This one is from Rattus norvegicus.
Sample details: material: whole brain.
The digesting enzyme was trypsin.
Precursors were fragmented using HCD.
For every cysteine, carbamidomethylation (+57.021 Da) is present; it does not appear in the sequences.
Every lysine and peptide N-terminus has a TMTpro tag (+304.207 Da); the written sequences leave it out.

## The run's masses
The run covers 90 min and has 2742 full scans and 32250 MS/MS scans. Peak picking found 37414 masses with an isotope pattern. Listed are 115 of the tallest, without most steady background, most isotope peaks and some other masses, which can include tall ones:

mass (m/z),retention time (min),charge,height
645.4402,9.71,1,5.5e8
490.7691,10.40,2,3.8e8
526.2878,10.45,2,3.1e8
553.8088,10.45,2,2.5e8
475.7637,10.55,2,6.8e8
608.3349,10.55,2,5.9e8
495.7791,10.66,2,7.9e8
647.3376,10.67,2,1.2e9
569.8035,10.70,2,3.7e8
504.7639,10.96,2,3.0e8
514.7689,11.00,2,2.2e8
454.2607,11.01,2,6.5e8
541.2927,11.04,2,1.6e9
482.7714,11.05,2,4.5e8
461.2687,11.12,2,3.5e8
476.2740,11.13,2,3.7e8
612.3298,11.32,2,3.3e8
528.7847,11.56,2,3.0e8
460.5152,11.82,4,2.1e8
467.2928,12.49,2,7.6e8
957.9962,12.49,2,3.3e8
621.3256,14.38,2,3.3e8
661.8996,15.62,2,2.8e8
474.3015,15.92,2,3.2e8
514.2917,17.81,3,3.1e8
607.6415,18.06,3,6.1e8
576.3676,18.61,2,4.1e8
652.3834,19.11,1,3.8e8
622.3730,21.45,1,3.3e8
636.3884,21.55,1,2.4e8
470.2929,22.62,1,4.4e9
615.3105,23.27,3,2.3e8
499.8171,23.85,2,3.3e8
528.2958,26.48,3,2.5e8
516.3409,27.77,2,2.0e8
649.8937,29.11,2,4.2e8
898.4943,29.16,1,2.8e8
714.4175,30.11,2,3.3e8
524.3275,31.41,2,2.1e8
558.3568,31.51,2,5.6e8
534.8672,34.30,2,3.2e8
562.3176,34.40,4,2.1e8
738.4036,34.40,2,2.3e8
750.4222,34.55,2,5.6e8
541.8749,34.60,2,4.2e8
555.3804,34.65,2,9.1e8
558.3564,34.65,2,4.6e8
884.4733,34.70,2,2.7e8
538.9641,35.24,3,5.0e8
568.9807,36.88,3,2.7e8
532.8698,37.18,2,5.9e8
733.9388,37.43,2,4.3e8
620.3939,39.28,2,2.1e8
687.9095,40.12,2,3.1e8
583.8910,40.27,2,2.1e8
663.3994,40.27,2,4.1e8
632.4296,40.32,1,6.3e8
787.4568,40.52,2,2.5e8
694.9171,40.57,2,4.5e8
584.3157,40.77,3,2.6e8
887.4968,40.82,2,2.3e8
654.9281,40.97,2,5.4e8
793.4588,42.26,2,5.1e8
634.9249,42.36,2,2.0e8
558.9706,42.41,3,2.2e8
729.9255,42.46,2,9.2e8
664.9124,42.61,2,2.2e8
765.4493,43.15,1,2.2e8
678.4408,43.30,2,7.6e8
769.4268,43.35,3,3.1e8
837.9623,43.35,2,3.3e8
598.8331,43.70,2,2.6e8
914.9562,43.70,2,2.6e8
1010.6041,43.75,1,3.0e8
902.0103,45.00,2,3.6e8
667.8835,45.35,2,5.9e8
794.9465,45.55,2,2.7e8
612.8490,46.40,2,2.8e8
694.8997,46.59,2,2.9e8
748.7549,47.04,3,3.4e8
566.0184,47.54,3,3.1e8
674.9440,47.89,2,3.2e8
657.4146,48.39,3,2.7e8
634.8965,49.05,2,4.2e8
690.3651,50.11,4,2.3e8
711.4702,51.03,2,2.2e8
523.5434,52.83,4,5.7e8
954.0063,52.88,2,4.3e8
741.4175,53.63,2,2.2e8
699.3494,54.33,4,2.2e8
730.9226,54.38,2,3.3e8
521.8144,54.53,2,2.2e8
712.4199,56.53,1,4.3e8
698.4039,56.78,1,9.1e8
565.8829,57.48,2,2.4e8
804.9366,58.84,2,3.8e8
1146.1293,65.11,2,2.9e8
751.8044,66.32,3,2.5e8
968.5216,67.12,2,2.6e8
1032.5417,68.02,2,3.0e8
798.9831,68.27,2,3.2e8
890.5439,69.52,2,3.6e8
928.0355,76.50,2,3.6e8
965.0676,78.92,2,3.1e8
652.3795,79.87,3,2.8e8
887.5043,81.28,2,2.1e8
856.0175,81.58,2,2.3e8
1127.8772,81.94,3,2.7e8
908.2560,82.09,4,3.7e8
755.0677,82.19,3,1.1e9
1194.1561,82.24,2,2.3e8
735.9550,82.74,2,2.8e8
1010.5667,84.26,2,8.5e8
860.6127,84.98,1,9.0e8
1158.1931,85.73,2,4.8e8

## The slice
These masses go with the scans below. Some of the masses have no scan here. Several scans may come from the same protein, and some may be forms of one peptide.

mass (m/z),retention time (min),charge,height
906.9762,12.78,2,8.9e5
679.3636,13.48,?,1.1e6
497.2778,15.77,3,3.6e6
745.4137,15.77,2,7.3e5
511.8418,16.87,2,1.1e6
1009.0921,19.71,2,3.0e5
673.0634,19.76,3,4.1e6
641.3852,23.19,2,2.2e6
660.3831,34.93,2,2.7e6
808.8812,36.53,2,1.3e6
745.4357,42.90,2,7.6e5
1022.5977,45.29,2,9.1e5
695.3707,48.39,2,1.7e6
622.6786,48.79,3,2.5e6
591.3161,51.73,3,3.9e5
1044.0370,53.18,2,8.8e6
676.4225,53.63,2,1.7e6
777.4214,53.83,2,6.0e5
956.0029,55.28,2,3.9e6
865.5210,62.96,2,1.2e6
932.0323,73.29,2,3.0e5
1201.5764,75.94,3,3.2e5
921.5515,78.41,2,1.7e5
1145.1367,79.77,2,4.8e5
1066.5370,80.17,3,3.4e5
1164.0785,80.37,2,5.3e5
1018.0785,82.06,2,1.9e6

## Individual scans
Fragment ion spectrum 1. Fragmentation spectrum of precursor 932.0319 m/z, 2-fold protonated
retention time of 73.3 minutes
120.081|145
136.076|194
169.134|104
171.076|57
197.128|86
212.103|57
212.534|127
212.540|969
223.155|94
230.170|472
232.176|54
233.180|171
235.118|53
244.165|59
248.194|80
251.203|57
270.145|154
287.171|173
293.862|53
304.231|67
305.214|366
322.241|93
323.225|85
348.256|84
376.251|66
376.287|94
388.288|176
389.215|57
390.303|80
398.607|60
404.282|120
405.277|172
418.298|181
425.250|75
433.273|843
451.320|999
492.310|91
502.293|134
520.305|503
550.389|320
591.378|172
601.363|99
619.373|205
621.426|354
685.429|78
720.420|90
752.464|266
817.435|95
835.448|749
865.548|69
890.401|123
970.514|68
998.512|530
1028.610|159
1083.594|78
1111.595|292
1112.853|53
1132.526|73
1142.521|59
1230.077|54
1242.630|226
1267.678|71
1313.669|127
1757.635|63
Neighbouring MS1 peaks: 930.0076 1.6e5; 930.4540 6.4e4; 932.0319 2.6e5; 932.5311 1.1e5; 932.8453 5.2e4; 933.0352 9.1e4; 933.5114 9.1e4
Best match: QSVTDYLMAVK
Estimated confidence: 0.99
Labelled peaks:
imm(Y): 136.076
whole tag: 305.214
a1: 405.277
b1: 433.273
y1: 451.320
a2: 492.310
b2-18: 502.293
b2: 520.305
y2: 550.389
a3: 591.378
b3-18: 601.363
b3: 619.373
y3: 621.426
b4: 720.420
y4: 752.464
b5-18: 817.435
b5: 835.448
y5: 865.548
a6: 970.514
b6: 998.512
y6: 1028.610
a7: 1083.594
b7: 1111.595
b8: 1242.630
b9: 1313.669

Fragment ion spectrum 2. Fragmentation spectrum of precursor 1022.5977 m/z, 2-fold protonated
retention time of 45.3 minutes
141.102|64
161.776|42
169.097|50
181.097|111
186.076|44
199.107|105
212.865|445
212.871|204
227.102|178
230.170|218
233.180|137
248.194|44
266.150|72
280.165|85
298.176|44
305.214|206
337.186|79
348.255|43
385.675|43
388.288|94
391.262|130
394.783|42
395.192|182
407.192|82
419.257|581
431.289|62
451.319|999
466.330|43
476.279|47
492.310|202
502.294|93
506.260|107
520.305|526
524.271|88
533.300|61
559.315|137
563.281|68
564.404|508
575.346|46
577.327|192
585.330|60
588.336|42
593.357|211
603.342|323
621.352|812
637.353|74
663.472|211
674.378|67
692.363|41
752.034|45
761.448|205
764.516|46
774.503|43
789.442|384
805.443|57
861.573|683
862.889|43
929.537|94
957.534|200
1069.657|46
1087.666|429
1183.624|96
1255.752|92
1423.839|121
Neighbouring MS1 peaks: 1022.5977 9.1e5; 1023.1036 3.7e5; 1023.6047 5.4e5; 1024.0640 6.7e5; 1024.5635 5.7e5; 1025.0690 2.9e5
Best match: NTTPAPAPEPTVIK
Estimated confidence: 0.99
Labelled peaks:
PA-28 internal: 141.102
PA internal: 169.097
TP-18 internal: 181.097
TP internal: 199.107
PE internal: 227.102
PAP internal: 266.150
PTV-18 internal: 280.165
PTV internal: 298.176
whole tag: 305.214
PAPA internal: 337.186
a1: 391.262
PAPE internal: 395.192
b1: 419.257
y1: 451.319
a2: 492.310
b2-18: 502.294
b2: 520.305
PEPTV internal: 524.271
PAPAPE internal: 563.281
y2: 564.404
a3: 593.357
b3-18: 603.342
b3: 621.352
PEPTVI internal: 637.353
y3: 663.472
a5: 761.448
y4: 764.516
b5: 789.442
y5: 861.573
a7: 929.537
b7: 957.534
y7-18: 1069.657
y7: 1087.666
b9: 1183.624
y9: 1255.752
y11: 1423.839

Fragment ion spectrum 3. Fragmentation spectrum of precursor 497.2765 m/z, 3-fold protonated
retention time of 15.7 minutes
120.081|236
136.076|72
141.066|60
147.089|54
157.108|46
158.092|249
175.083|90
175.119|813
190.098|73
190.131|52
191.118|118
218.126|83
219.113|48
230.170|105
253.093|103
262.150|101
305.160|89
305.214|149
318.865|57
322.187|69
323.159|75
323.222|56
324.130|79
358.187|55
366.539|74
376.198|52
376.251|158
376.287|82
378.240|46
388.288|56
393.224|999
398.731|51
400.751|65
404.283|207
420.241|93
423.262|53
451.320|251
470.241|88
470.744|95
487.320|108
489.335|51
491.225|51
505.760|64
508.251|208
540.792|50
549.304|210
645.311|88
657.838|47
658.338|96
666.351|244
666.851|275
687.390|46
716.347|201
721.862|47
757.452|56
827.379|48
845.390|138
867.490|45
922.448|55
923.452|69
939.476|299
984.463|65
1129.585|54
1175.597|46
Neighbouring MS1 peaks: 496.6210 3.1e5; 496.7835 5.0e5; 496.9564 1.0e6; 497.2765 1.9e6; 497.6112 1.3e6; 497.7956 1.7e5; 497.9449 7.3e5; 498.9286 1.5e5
Best match: ALREAHDAFR
Estimated confidence: 0.99
Labelled peaks:
imm(F): 120.081
y1-18: 157.108
y1-17: 158.092
y1: 175.119
AF-28 internal: 191.118
AF internal: 219.113
HD internal: 253.093
y2-17: 305.160
whole tag: 305.214
y2: 322.187
y5(2+): 323.159
b3(2+): 323.222
AHD internal: 324.130
y3-17: 376.198
b1: 376.251
y3: 393.224
b5(2+): 423.262
b2: 489.335
y4-17: 491.225
y4: 508.251
b7-17(2+): 540.792
b7(2+): 549.304
y5: 645.311
y6: 716.347
b4-17: 757.452
y7-18: 827.379
y7: 845.390
y8-17: 984.463

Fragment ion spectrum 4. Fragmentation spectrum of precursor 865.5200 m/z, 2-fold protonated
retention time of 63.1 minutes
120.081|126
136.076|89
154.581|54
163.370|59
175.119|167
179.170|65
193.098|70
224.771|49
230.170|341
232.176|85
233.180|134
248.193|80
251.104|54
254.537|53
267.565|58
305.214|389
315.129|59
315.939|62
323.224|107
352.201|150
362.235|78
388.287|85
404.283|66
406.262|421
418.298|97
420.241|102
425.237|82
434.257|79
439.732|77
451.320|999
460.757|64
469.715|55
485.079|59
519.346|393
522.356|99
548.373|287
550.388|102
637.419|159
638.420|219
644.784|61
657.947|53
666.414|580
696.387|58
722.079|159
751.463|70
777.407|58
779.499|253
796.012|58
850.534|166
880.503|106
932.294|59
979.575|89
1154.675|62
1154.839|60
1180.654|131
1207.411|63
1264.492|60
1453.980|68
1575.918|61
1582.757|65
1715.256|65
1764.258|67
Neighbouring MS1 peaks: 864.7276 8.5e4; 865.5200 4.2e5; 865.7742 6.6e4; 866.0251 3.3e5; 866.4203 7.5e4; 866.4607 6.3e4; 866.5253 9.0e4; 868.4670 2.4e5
Best match: TLFLAENSVK
Estimated confidence: 0.99
Labelled peaks:
imm(F): 120.081
whole tag: 305.214
AEN internal: 315.129
b1: 406.262
y1: 451.320
b2: 519.346
y2: 550.388
y3: 637.419
a3: 638.420
b3: 666.414
y4: 751.463
b4: 779.499
b5: 850.534
y5: 880.503
b6: 979.575
b8: 1180.654

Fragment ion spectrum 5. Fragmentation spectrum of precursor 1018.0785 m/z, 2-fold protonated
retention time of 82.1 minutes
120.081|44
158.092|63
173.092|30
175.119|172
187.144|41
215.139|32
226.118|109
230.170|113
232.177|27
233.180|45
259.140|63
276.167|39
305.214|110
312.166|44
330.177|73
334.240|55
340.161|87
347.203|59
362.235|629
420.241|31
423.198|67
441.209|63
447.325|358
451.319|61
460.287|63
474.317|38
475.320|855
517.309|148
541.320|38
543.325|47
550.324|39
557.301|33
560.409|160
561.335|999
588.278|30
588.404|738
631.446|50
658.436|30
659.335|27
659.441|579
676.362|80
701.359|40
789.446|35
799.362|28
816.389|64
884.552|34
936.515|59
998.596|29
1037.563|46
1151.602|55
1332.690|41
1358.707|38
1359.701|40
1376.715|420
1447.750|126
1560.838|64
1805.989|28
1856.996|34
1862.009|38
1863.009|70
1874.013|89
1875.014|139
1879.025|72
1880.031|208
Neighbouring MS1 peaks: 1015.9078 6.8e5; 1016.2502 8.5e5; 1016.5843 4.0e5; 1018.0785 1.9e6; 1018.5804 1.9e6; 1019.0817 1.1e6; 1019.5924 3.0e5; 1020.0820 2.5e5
Best match: GLLAPQNTFLDTIATR
Estimated confidence: 0.99
Labelled peaks:
imm(F): 120.081
y1-17: 158.092
AT internal: 173.092
y1: 175.119
TI-28 internal: 187.144
TI internal: 215.139
PQ internal: 226.118
y2-17: 259.140
y2: 276.167
whole tag: 305.214
y3-17: 330.177
a1: 334.240
PQN internal: 340.161
y3: 347.203
b1: 362.235
PQNT internal: 441.209
a2: 447.325
y4: 460.287
b2: 475.320
y5-18: 543.325
a3: 560.409
y5: 561.335
PQNTF internal: 588.278
b3: 588.404
a4: 631.446
y6-17: 659.335
b4: 659.441
y6: 676.362
PQNTFL internal: 701.359
y7: 789.446
b6: 884.552
y8: 936.515
b7: 998.596
y9: 1037.563
y10: 1151.602
y12-18: 1358.707
y12-17: 1359.701
y12: 1376.715
y13: 1447.750
y14: 1560.838

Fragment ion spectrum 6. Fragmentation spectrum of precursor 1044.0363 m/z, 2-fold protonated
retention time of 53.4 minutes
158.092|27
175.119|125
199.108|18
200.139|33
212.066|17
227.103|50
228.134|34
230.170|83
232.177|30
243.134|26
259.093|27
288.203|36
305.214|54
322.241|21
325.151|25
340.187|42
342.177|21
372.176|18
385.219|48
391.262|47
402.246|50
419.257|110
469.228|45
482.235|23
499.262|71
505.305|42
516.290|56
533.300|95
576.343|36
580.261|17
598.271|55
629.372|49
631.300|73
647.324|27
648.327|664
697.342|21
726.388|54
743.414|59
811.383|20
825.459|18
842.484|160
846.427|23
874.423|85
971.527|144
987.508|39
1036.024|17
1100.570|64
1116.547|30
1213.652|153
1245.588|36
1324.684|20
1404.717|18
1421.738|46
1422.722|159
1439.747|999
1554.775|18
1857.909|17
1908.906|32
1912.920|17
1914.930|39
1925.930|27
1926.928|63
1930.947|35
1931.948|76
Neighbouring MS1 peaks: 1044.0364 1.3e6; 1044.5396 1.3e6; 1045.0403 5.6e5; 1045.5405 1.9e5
Best match: NNDPELEEVNLNNIR
Estimated confidence: 0.99
Labelled peaks:
y1-17: 158.092
y1: 175.119
PE-28 internal: 199.108
NL-28 internal: 200.139
PE internal: 227.103
NL internal: 228.134
EL internal: 243.134
EE internal: 259.093
y2: 288.203
whole tag: 305.214
PEL internal: 340.187
NLN internal: 342.177
ELE internal: 372.176
y3-17: 385.219
a1: 391.262
y3: 402.246
b1: 419.257
PELE internal: 469.228
y4-17: 499.262
a2: 505.305
y4: 516.290
b2: 533.300
PELEE internal: 598.271
y5: 629.372
b3-17: 631.300
b3: 648.327
PELEEV internal: 697.342
y6-17: 726.388
y6: 743.414
y7-17: 825.459
y7: 842.484
a5: 846.427
b5: 874.423
y8: 971.527
b6: 987.508
y9: 1100.570
b7: 1116.547
y10: 1213.652
b8: 1245.588
y11-18: 1324.684
y12-18: 1421.738
y12-17: 1422.722
y12: 1439.747
y13: 1554.775

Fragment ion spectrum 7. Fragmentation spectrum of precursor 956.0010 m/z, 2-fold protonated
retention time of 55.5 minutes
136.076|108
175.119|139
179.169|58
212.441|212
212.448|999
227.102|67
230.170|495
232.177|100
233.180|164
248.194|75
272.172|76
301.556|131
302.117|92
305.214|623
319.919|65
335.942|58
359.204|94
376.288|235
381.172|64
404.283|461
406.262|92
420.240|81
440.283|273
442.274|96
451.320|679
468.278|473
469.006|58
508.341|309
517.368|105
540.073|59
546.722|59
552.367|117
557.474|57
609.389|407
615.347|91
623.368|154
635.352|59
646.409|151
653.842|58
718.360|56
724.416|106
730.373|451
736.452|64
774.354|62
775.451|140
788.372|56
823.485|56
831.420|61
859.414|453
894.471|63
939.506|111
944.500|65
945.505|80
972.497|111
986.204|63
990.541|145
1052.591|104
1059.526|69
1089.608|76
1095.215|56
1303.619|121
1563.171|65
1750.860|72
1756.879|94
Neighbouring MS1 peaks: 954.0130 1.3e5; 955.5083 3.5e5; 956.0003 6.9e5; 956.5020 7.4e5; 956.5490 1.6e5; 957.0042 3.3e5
Best match: YFDEISQDTGK
Estimated confidence: 0.99
Labelled peaks:
imm(Y): 136.076
whole tag: 305.214
a1: 440.283
y1: 451.320
b1: 468.278
y2: 508.341
y3: 609.389
b2: 615.347
y4: 724.416
b3: 730.373
a4: 831.420
b4: 859.414
y6: 939.506
a5: 944.500
b5: 972.497
y7: 1052.591
b6: 1059.526

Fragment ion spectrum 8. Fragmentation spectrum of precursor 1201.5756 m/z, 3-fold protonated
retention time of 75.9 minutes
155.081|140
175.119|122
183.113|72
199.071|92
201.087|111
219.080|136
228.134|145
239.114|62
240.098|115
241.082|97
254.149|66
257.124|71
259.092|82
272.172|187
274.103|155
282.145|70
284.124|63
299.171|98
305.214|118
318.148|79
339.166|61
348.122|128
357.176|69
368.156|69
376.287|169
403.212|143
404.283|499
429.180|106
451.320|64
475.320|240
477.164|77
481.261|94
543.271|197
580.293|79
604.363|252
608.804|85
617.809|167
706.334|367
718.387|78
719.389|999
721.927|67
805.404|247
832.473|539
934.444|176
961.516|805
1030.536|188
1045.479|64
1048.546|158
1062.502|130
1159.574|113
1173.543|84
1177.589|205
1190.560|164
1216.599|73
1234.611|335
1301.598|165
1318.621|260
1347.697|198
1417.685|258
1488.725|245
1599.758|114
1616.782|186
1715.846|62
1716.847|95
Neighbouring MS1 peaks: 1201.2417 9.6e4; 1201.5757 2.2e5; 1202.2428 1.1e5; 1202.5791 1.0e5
Best match: VAEDLESEGLM[Oxidation]AEEVQAVQQQEVYGM[Oxidation]MPR
Estimated confidence: 0.80
Next best: VAEDLESEGLMAEEVQAVQQQEVYGM[Oxidation]M[Oxidation]PR (confidence 0.05)
Labelled peaks, taking the likeliest candidate:
y1: 175.119
AE internal: 201.087
M[Oxidation]A internal: 219.080
VQ internal: 228.134
EE-18 internal: 241.082
QQ internal: 257.124
EE internal: 259.092
y2: 272.172
SEG internal: 274.103
VQA internal: 299.171
whole tag: 305.214
GLM[Oxidation] internal: 318.148
EVQ-18 internal: 339.166
M[Oxidation]AE internal: 348.122
EVQ internal: 357.176
a1: 376.287
y3: 403.212
b1: 404.283
b2: 475.320
M[Oxidation]AEE internal: 477.164
y5-64: 543.271
b3: 604.363
y6-64: 706.334
b4: 719.389
y7-64: 805.404
b5: 832.473
y8-64: 934.444
b6: 961.516
b7-18: 1030.536
b7: 1048.546
y9-64: 1062.502
b8-18: 1159.574
b8: 1177.589
y10-64: 1190.560
b9-18: 1216.599
b9: 1234.611
y11-64: 1318.621
b10: 1347.697
y12-64: 1417.685
y13-64: 1488.725
y14-64: 1616.782
y15-64: 1715.846
y15-64+i: 1716.847

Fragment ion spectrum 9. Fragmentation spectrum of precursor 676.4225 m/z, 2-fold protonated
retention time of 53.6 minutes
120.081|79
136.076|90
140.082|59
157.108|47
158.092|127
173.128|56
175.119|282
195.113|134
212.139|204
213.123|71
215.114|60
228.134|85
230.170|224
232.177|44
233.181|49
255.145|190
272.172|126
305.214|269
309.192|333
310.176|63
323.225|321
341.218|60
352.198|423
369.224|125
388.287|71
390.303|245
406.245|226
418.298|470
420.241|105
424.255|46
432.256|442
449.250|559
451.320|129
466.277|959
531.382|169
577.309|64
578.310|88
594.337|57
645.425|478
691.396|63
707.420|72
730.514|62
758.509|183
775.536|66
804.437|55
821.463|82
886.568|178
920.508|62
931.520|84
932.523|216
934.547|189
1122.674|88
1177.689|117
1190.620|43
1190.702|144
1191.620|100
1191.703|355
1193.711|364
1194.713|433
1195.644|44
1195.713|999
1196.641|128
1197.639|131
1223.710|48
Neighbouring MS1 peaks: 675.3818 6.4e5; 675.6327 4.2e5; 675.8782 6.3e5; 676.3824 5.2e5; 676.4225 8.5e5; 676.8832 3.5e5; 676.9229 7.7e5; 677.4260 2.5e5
Best match: LLNIQPPPR
Estimated confidence: 0.99
Labelled peaks:
y1-18: 157.108
y1-17: 158.092
y1: 175.119
PP internal: 195.113
LN internal: 228.134
y2-17: 255.145
y2: 272.172
whole tag: 305.214
LNI internal: 341.218
y3-17: 352.198
y3: 369.224
a1: 390.303
b1: 418.298
y4-17: 449.250
y4: 466.277
b2: 531.382
y5-17: 577.309
y5: 594.337
b3: 645.425
y6: 707.420
a4: 730.514
b4: 758.509
y7-17: 804.437
y7: 821.463
b5: 886.568
y8: 934.547

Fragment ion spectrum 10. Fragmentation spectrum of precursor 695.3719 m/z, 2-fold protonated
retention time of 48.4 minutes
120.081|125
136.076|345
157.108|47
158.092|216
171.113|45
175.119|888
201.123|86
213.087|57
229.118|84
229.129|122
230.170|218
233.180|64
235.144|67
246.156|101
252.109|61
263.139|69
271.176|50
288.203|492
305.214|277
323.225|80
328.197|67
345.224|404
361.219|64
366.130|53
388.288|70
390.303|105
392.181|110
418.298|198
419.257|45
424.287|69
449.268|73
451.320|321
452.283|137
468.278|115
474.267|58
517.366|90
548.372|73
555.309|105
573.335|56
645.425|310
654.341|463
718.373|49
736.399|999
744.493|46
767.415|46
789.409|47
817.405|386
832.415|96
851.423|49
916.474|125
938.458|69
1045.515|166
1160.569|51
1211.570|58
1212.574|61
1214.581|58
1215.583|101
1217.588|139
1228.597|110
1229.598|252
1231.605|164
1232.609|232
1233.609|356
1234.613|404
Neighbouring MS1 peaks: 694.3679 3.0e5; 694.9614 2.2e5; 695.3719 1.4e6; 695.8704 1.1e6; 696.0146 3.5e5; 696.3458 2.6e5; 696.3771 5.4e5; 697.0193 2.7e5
Best match: FSDYVEVAR
Estimated confidence: 0.99
Labelled peaks:
imm(F): 120.081
imm(Y): 136.076
y1-18: 157.108
y1-17: 158.092
VA internal: 171.113
y1: 175.119
VE-28 internal: 201.123
VE internal: 229.118
y2-17: 229.129
YV-28 internal: 235.144
y2: 246.156
YV internal: 263.139
whole tag: 305.214
y3-17: 328.197
y3: 345.224
SDY internal: 366.130
YVE internal: 392.181
a1: 424.287
b1: 452.283
y4: 474.267
y5: 573.335
b3: 654.341
y6: 736.399
a4: 789.409
b4: 817.405
y7: 851.423
b5: 916.474
y8: 938.458
b6: 1045.515

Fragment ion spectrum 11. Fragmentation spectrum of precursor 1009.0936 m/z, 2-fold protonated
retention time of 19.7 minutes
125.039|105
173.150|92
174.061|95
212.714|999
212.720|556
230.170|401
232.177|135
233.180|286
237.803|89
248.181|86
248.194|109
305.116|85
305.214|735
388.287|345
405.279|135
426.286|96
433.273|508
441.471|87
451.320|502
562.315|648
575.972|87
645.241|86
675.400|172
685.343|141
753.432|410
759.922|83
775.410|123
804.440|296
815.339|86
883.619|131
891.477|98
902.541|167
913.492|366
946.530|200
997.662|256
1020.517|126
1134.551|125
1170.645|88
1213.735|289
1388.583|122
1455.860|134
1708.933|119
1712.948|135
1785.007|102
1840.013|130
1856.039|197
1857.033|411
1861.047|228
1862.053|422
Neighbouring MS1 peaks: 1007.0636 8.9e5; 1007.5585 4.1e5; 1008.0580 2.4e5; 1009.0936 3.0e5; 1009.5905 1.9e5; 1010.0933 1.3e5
Best match: QELESENKK
Estimated confidence: 0.99
Labelled peaks:
whole tag: 305.214
a1: 405.279
b1: 433.273
y1: 451.320
b2: 562.315
b3: 675.400
b4: 804.440
y2: 883.619
b5: 891.477
y3: 997.662
b6: 1020.517
b7: 1134.551
y5: 1213.735
y7: 1455.860

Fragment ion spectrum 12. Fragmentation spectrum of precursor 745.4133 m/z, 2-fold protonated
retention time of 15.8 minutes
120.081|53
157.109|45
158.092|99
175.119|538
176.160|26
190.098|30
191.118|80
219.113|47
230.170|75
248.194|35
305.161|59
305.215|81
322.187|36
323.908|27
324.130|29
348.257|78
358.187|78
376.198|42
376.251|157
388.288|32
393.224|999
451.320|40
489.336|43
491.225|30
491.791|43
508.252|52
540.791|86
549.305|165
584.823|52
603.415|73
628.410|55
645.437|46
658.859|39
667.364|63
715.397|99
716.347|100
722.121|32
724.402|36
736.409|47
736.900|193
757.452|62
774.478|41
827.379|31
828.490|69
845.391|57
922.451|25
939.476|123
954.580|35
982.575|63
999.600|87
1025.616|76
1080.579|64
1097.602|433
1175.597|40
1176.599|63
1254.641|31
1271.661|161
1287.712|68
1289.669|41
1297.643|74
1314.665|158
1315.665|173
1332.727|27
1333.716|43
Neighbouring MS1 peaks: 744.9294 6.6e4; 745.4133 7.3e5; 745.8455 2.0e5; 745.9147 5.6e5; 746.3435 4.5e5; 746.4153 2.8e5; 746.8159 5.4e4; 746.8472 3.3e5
The same neutral mass as scan 3, at another charge and at about the same time. Recurring here: scan 3's b2, b7(2+), y1, y2, y3, y4, y6 and y7.
Best match: ALREAHDAFR
Estimated confidence: 0.99
Labelled peaks:
imm(F): 120.081
y1-18: 157.109
y1-17: 158.092
y1: 175.119
AF-28 internal: 191.118
AF internal: 219.113
y2-17: 305.161
whole tag: 305.215
y2: 322.187
AHD internal: 324.130
a1: 348.257
y3-17: 376.198
b1: 376.251
y3: 393.224
b2: 489.336
y4-17: 491.225
b6(2+): 491.791
y4: 508.252
b7-17(2+): 540.791
b7(2+): 549.305
b8(2+): 584.823
b3-17: 628.410
b3: 645.437
y6: 716.347
precursor-18(2+): 736.409
precursor-17(2+): 736.900
b4-17: 757.452
b4: 774.478
y7-18: 827.379
b5-17: 828.490
y7: 845.391
a6: 954.580
b6: 982.575
b7-17: 1080.579
b7: 1097.602

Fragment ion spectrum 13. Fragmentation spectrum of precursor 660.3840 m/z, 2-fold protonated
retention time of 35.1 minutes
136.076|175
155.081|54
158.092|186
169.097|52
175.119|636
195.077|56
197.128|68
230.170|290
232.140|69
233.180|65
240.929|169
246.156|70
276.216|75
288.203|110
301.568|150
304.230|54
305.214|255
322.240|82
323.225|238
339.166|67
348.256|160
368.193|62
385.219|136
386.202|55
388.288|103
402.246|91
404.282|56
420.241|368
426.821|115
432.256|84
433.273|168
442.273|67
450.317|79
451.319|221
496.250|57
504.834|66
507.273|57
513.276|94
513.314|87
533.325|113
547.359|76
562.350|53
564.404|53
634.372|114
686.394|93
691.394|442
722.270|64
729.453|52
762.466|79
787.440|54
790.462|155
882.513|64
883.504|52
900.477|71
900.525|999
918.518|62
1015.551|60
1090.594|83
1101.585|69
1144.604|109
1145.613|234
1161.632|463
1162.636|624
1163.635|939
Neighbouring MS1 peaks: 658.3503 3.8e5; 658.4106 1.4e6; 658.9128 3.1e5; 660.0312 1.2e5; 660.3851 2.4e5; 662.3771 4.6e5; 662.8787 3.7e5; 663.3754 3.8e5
Best match: DLTGVQNLR
Estimated confidence: 0.99
Labelled peaks:
y1-17: 158.092
y1: 175.119
y2: 288.203
whole tag: 305.214
y3-17: 385.219
TGVQ internal: 386.202
y3: 402.246
b1: 420.241
y4-17: 513.276
b2: 533.325
b3: 634.372
y6: 686.394
b4: 691.394
a5: 762.466
y7: 787.440
b5: 790.462
y8-18: 882.513
y8-17: 883.504
y8: 900.525
b6: 918.518

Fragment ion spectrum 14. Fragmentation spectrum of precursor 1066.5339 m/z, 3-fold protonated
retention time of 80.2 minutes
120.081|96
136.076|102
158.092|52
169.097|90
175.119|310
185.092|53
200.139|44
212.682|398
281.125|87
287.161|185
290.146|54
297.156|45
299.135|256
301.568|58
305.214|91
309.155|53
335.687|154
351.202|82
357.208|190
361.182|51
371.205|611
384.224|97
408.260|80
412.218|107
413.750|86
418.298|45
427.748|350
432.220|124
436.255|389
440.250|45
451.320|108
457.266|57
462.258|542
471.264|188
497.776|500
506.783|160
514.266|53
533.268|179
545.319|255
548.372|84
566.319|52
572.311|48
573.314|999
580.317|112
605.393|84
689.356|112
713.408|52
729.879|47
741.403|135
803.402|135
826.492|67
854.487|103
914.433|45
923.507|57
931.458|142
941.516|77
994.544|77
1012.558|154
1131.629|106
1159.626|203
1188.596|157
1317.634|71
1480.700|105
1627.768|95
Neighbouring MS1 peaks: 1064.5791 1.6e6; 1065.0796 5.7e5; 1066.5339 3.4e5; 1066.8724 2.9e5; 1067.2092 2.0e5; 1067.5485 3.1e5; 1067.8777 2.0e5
Best match: MHPALSAFPSNIFYEGSLQNGVTAADR
Estimated confidence: 0.99
Labelled peaks:
imm(F): 120.081
imm(Y): 136.076
y1-17: 158.092
PA internal: 169.097
y1: 175.119
PS internal: 185.092
PSN-18 internal: 281.125
b2(2+): 287.161
y2: 290.146
PSN internal: 299.135
whole tag: 305.214
b3(2+): 335.687
y3: 361.182
b4(2+): 371.205
a1: 408.260
PSNI internal: 412.218
b5(2+): 427.748
y4: 432.220
b1: 436.255
PALSA internal: 440.250
b6-18(2+): 462.258
b6(2+): 471.264
b7-18(2+): 497.776
b7(2+): 506.783
y10-17(2+): 514.266
y5: 533.268
a2: 545.319
b2: 573.314
b8(2+): 580.317
y7: 689.356
a4: 713.408
b4: 741.403
y8: 803.402
a5: 826.492
b5: 854.487
y9-17: 914.433
b6-18: 923.507
y9: 931.458
b6: 941.516
b7-18: 994.544
b7: 1012.558
a8: 1131.629
b8: 1159.626
y12: 1188.596
y13: 1317.634
y14: 1480.700
y15: 1627.768

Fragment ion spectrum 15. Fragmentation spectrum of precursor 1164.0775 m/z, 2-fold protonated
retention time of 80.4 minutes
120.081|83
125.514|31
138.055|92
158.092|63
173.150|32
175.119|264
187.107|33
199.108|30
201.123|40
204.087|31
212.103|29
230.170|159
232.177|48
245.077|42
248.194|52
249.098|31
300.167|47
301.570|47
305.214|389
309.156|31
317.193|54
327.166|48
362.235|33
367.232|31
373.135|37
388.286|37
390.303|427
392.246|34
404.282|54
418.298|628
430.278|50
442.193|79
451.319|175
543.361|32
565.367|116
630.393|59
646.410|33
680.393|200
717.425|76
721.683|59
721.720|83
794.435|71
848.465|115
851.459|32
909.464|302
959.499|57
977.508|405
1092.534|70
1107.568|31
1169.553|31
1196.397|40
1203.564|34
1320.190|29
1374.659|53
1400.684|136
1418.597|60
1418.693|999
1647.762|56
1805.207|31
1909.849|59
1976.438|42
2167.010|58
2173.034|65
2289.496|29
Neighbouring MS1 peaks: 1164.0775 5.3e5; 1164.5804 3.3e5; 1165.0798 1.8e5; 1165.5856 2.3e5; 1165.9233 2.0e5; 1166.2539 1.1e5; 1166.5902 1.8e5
Best match: IFDNDPTQDEMSSLLAAR
Estimated confidence: 0.99
Labelled peaks:
imm(F): 120.081
y1-17: 158.092
y1: 175.119
PT internal: 199.108
SL internal: 201.123
DE internal: 245.077
y3-17: 300.167
whole tag: 305.214
PTQ-18 internal: 309.156
y3: 317.193
PTQ internal: 327.166
QDE internal: 373.135
a1: 390.303
b1: 418.298
y4: 430.278
DPTQ internal: 442.193
y5: 543.361
b2: 565.367
y6: 630.393
b3: 680.393
y7: 717.425
b4: 794.435
y8: 848.465
b5: 909.464
y9-18: 959.499
y9: 977.508
y10: 1092.534
b7: 1107.568
y11-17: 1203.564
y13-18: 1400.684
y13: 1418.693
y15: 1647.762
y17: 1909.849

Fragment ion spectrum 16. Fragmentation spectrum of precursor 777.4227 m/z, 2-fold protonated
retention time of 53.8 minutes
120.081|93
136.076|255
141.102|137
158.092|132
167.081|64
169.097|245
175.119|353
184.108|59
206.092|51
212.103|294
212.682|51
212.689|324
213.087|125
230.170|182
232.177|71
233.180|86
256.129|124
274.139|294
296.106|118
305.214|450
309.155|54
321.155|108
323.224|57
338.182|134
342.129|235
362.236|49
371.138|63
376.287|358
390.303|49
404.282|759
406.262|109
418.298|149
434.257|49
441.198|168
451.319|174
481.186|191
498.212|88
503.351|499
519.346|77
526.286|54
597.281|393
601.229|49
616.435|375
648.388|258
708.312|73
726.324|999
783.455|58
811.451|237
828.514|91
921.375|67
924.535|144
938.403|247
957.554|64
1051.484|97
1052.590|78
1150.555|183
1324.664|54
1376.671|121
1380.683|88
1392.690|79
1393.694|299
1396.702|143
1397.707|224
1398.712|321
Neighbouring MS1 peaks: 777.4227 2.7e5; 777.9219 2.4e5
Best match: VVLPDEVCYR
Estimated confidence: 0.99
Labelled peaks:
imm(Y): 136.076
y1-17: 158.092
y1: 175.119
PD internal: 213.087
whole tag: 305.214
y2-17: 321.155
y2: 338.182
PDE internal: 342.129
a1: 376.287
b1: 404.282
PDEV internal: 441.198
y3-17: 481.186
y3: 498.212
b2: 503.351
y4: 597.281
PDEVC internal: 601.229
b3: 616.435
y5-18: 708.312
y5: 726.324
b5: 828.514
y7-17: 921.375
y7: 938.403
b6: 957.554
y8: 1051.484
y9: 1150.555

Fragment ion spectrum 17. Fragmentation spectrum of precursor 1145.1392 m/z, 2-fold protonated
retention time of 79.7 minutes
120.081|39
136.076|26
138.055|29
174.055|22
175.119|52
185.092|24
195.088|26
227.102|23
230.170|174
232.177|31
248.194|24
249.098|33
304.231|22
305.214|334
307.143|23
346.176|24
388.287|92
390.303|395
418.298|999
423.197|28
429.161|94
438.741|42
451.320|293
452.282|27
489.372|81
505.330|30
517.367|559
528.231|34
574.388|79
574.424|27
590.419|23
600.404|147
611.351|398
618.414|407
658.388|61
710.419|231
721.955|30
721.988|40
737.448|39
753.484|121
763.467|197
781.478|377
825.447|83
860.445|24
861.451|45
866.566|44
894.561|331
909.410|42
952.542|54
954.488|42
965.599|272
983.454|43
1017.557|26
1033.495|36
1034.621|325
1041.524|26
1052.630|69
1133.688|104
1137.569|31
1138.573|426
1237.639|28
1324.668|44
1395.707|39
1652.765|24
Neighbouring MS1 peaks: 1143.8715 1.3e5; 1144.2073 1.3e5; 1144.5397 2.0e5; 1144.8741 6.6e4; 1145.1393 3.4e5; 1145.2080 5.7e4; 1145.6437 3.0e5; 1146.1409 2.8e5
Best match: LVTYLASVPSEDVCK
Estimated confidence: 0.99
Labelled peaks:
imm(Y): 136.076
PS internal: 185.092
whole tag: 305.214
a1: 390.303
b1: 418.298
PSED internal: 429.161
y1: 451.320
a2: 489.372
b2: 517.367
PSEDV internal: 528.231
a3: 590.419
b3-18: 600.404
y2: 611.351
b3: 618.414
y3: 710.419
a4: 753.484
b4-18: 763.467
b4: 781.478
y4: 825.447
a5: 866.566
b5: 894.561
y5: 954.488
b6: 965.599
b7-18: 1034.621
y6: 1041.524
b7: 1052.630
b8-18: 1133.688
y7: 1138.573
y8: 1237.639
y9: 1324.668
y10: 1395.707

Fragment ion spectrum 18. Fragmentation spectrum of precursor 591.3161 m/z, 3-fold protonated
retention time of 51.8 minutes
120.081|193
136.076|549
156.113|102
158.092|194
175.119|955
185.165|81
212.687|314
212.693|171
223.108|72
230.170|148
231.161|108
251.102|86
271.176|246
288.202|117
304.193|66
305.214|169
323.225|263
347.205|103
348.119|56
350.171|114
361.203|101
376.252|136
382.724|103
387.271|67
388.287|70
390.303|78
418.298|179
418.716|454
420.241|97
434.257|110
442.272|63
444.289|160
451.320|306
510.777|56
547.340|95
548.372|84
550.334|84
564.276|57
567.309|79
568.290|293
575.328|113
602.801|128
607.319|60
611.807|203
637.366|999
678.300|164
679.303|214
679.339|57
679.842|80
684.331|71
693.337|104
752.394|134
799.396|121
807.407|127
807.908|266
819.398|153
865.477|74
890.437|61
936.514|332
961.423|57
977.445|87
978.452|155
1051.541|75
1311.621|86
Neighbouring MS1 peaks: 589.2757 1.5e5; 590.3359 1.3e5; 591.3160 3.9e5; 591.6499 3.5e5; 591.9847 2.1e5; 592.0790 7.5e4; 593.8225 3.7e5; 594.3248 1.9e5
Best match: RMEDALDSYVIR
Estimated confidence: 0.99
Labelled peaks:
imm(Y): 136.076
y1-17: 158.092
y1: 175.119
SY-28 internal: 223.108
b1(2+): 231.161
SY internal: 251.102
y2-17: 271.176
y2: 288.202
whole tag: 305.214
SYV internal: 350.171
b3(2+): 361.203
y3: 387.271
b4(2+): 418.716
b6(2+): 510.777
y4: 550.334
b7(2+): 568.290
b2-17: 575.328
b8-18(2+): 602.801
b8(2+): 611.807
y5: 637.366
b9-18(2+): 684.331
b9(2+): 693.337
y6: 752.394
b4-17: 819.398
y7: 865.477
b5-17: 890.437
y8: 936.514
y9: 1051.541
y11: 1311.621

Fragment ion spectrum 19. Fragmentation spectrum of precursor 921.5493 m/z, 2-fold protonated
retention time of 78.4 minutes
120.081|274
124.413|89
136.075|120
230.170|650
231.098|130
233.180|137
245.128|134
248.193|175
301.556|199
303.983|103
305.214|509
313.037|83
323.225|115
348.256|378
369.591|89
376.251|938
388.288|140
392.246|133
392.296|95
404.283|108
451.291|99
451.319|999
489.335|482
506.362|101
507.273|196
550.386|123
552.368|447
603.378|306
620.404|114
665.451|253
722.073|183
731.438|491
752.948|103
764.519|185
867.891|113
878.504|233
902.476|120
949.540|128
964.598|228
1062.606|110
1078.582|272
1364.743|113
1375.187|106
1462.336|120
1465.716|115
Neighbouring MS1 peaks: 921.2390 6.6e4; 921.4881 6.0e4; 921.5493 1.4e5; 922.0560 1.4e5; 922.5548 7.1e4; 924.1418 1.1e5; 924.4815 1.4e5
Best match: AINQFAEVLTK
Estimated confidence: 0.99
Labelled peaks:
imm(F): 120.081
whole tag: 305.214
a1: 348.256
b1: 376.251
y1: 451.319
b2: 489.335
y2: 552.368
b3: 603.378
y3: 665.451
b4: 731.438
y4: 764.519
b5: 878.504
b6: 949.540
y6: 964.598
b7: 1078.582

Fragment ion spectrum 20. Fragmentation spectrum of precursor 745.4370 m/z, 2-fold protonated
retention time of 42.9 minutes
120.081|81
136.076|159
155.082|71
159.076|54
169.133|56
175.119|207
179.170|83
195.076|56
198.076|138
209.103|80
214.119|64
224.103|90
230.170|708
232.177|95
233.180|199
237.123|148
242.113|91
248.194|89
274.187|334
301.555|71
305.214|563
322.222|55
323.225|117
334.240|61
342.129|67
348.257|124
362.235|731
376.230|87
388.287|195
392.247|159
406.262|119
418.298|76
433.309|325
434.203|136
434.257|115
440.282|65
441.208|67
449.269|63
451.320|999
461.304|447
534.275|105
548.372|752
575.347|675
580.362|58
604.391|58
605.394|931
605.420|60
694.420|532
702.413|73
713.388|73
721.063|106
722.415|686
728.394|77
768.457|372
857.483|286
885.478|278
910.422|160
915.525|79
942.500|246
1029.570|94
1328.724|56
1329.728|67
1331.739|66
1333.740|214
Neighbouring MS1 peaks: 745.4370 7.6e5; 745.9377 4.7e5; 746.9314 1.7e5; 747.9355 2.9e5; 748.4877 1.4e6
Best match: GVNFYGPK
Estimated confidence: 0.99
Labelled peaks:
imm(F): 120.081
imm(Y): 136.076
GP internal: 155.082
VN internal: 214.119
whole tag: 305.214
a1: 334.240
b1: 362.235
a2: 433.309
y1: 451.320
b2: 461.304
y2: 548.372
b3: 575.347
y3: 605.394
a4: 694.420
b4: 722.415
y4: 768.457
a5: 857.483
b5: 885.478
y5: 915.525
b6: 942.500
y6: 1029.570

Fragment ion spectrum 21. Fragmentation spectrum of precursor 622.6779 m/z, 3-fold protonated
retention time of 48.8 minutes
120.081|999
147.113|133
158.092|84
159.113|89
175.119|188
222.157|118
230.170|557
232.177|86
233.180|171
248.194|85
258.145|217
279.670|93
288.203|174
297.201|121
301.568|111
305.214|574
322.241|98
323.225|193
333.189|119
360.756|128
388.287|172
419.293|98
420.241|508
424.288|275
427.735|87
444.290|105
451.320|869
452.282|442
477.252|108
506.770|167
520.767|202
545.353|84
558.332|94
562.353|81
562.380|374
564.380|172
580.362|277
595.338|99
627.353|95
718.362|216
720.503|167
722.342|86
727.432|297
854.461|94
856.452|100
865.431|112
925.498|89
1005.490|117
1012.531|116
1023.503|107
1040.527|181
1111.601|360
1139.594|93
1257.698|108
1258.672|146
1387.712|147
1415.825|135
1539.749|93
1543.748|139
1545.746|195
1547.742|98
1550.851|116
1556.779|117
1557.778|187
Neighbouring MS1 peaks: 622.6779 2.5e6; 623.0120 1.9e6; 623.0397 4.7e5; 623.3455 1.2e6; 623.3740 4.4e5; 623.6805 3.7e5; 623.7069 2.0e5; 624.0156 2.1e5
Best match: RNCFASVFEK
Estimated confidence: 0.99
Labelled peaks:
imm(F): 120.081
ASV internal: 258.145
b2-17(2+): 279.670
whole tag: 305.214
y1: 451.320
b5(2+): 477.252
b6(2+): 520.767
b2-17: 558.332
y2-18: 562.353
y2: 580.362
b3-17: 718.362
y3: 727.432
b4-17: 865.431
a6: 1012.531
b6-17: 1023.503
b6: 1040.527
a7: 1111.601
b7: 1139.594
y9-18: 1387.712

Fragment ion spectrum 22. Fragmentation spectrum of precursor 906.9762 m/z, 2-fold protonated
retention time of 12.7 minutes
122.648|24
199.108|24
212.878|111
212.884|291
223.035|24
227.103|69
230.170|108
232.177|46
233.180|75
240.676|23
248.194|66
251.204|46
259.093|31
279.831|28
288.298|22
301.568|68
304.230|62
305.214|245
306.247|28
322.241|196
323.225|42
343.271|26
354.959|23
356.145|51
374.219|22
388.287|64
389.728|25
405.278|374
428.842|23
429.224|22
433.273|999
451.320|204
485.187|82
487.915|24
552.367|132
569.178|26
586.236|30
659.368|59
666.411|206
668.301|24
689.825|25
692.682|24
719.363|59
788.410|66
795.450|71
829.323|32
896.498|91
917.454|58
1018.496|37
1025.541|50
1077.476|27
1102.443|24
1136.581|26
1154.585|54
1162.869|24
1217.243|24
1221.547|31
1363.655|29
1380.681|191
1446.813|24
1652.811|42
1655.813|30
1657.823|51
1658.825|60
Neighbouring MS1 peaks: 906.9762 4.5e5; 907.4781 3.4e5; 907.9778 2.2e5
Best match: QPEEETENTK
Estimated confidence: 0.99
Labelled peaks:
PE-28 internal: 199.108
PE internal: 227.103
EE internal: 259.093
whole tag: 305.214
PEE internal: 356.145
a1: 405.278
b1: 433.273
y1: 451.320
PEEE internal: 485.187
y2: 552.367
PEEET internal: 586.236
b3: 659.368
y3: 666.411
b4: 788.410
y4: 795.450
y5: 896.498
b5: 917.454
b6: 1018.496
y6: 1025.541
y7-18: 1136.581
y7: 1154.585
y9-17: 1363.655
y9: 1380.681

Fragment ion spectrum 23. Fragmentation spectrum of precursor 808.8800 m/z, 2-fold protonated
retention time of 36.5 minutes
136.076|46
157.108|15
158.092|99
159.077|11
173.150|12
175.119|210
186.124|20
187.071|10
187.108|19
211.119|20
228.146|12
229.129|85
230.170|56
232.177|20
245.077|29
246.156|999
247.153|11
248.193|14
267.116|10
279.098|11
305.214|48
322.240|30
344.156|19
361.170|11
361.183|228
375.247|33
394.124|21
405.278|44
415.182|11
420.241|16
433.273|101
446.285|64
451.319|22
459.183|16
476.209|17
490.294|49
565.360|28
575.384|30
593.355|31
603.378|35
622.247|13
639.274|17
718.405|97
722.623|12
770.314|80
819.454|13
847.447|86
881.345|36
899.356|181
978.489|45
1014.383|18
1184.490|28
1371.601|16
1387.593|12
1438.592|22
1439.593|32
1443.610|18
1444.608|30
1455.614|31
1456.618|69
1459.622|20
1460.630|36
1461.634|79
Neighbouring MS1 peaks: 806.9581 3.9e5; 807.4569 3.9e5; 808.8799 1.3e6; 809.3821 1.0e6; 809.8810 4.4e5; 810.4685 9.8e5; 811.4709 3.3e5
Best match: QGLDEMYDDAR
Estimated confidence: 0.99
Labelled peaks:
imm(Y): 136.076
y1-18: 157.108
y1-17: 158.092
DA-28 internal: 159.077
y1: 175.119
DA internal: 187.071
y2-18: 228.146
y2-17: 229.129
DE internal: 245.077
y2: 246.156
YD internal: 279.098
whole tag: 305.214
y3-17: 344.156
y3: 361.183
YDD internal: 394.124
a1: 405.278
GLDE internal: 415.182
b1: 433.273
y4-17: 459.183
y4: 476.209
b2: 490.294
a3: 575.384
b3: 603.378
y5-17: 622.247
y5: 639.274
b4: 718.405
y6: 770.314
a5: 819.454
b5: 847.447
y7-18: 881.345
y7: 899.356
b6: 978.489
y8: 1014.383
y10: 1184.490
b9: 1371.601

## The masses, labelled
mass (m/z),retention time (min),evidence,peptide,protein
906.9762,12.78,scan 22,QPEEETENTK,Pcm1
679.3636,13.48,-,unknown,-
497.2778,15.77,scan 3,ALREAHDAFR,Sptan1
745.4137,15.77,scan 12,ALREAHDAFR,Sptan1
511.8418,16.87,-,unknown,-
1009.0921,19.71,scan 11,QELESENKK,Myo5a (or a close relative)
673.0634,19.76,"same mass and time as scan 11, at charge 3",QELESENKK,Myo5a (or a close relative)
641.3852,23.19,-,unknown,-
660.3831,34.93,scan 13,DLTGVQNLR,Sptan1
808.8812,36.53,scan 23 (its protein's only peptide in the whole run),QGLDEMYDDAR,Rufy2 (rests on one peptide)
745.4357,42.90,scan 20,GVNFYGPK,Dcaf8
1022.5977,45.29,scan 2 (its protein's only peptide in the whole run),NTTPAPAPEPTVIK,Nipal4 (rests on one peptide)
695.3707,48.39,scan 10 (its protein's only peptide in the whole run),FSDYVEVAR,Phactr3 (rests on one peptide)
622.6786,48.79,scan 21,RNCFASVFEK,Arpc2
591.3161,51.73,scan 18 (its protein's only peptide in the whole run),RMEDALDSYVIR,Pcca (rests on one peptide)
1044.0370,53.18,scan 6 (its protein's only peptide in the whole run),NNDPELEEVNLNNIR,Tmod1 (rests on one peptide)
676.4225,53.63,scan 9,LLNIQPPPR,Ndufs2
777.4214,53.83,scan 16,VVLPDEVCYR,Dennd4b
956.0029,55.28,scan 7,YFDEISQDTGK,Etf1
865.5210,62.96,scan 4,TLFLAENSVK,Sdk2
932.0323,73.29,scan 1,QSVTDYLMAVK,Mtmr7
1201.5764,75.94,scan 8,VAEDLESEGLM[Oxidation]AEEVQAVQQQEVYGM[Oxidation]MPR (site uncertain),Sptan1
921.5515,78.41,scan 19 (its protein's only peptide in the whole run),AINQFAEVLTK,Dock5 (rests on one peptide)
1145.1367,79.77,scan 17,LVTYLASVPSEDVCK,a variant or close relative of Kalrn
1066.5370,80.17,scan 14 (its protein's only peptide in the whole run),MHPALSAFPSNIFYEGSLQNGVTAADR,Upf1 (rests on one peptide)
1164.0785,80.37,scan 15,IFDNDPTQDEMSSLLAAR,Kalrn
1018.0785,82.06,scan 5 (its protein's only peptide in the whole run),GLLAPQNTFLDTIATR,Kcnh3 (or a close relative) (rests on one peptide)

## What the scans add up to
- Scans 3, 8, 12 and 13: 3 peptides of Spectrin alpha chain, non-erythrocytic 1 (Sptan1, P16086). These scans cover residues 1153-1181, 1795-1803 and 2128-2137 of its 2472 residues.
- Scans 15 and 17: 2 peptides of Kalirin (Kalrn, P97924) or of its close relatives.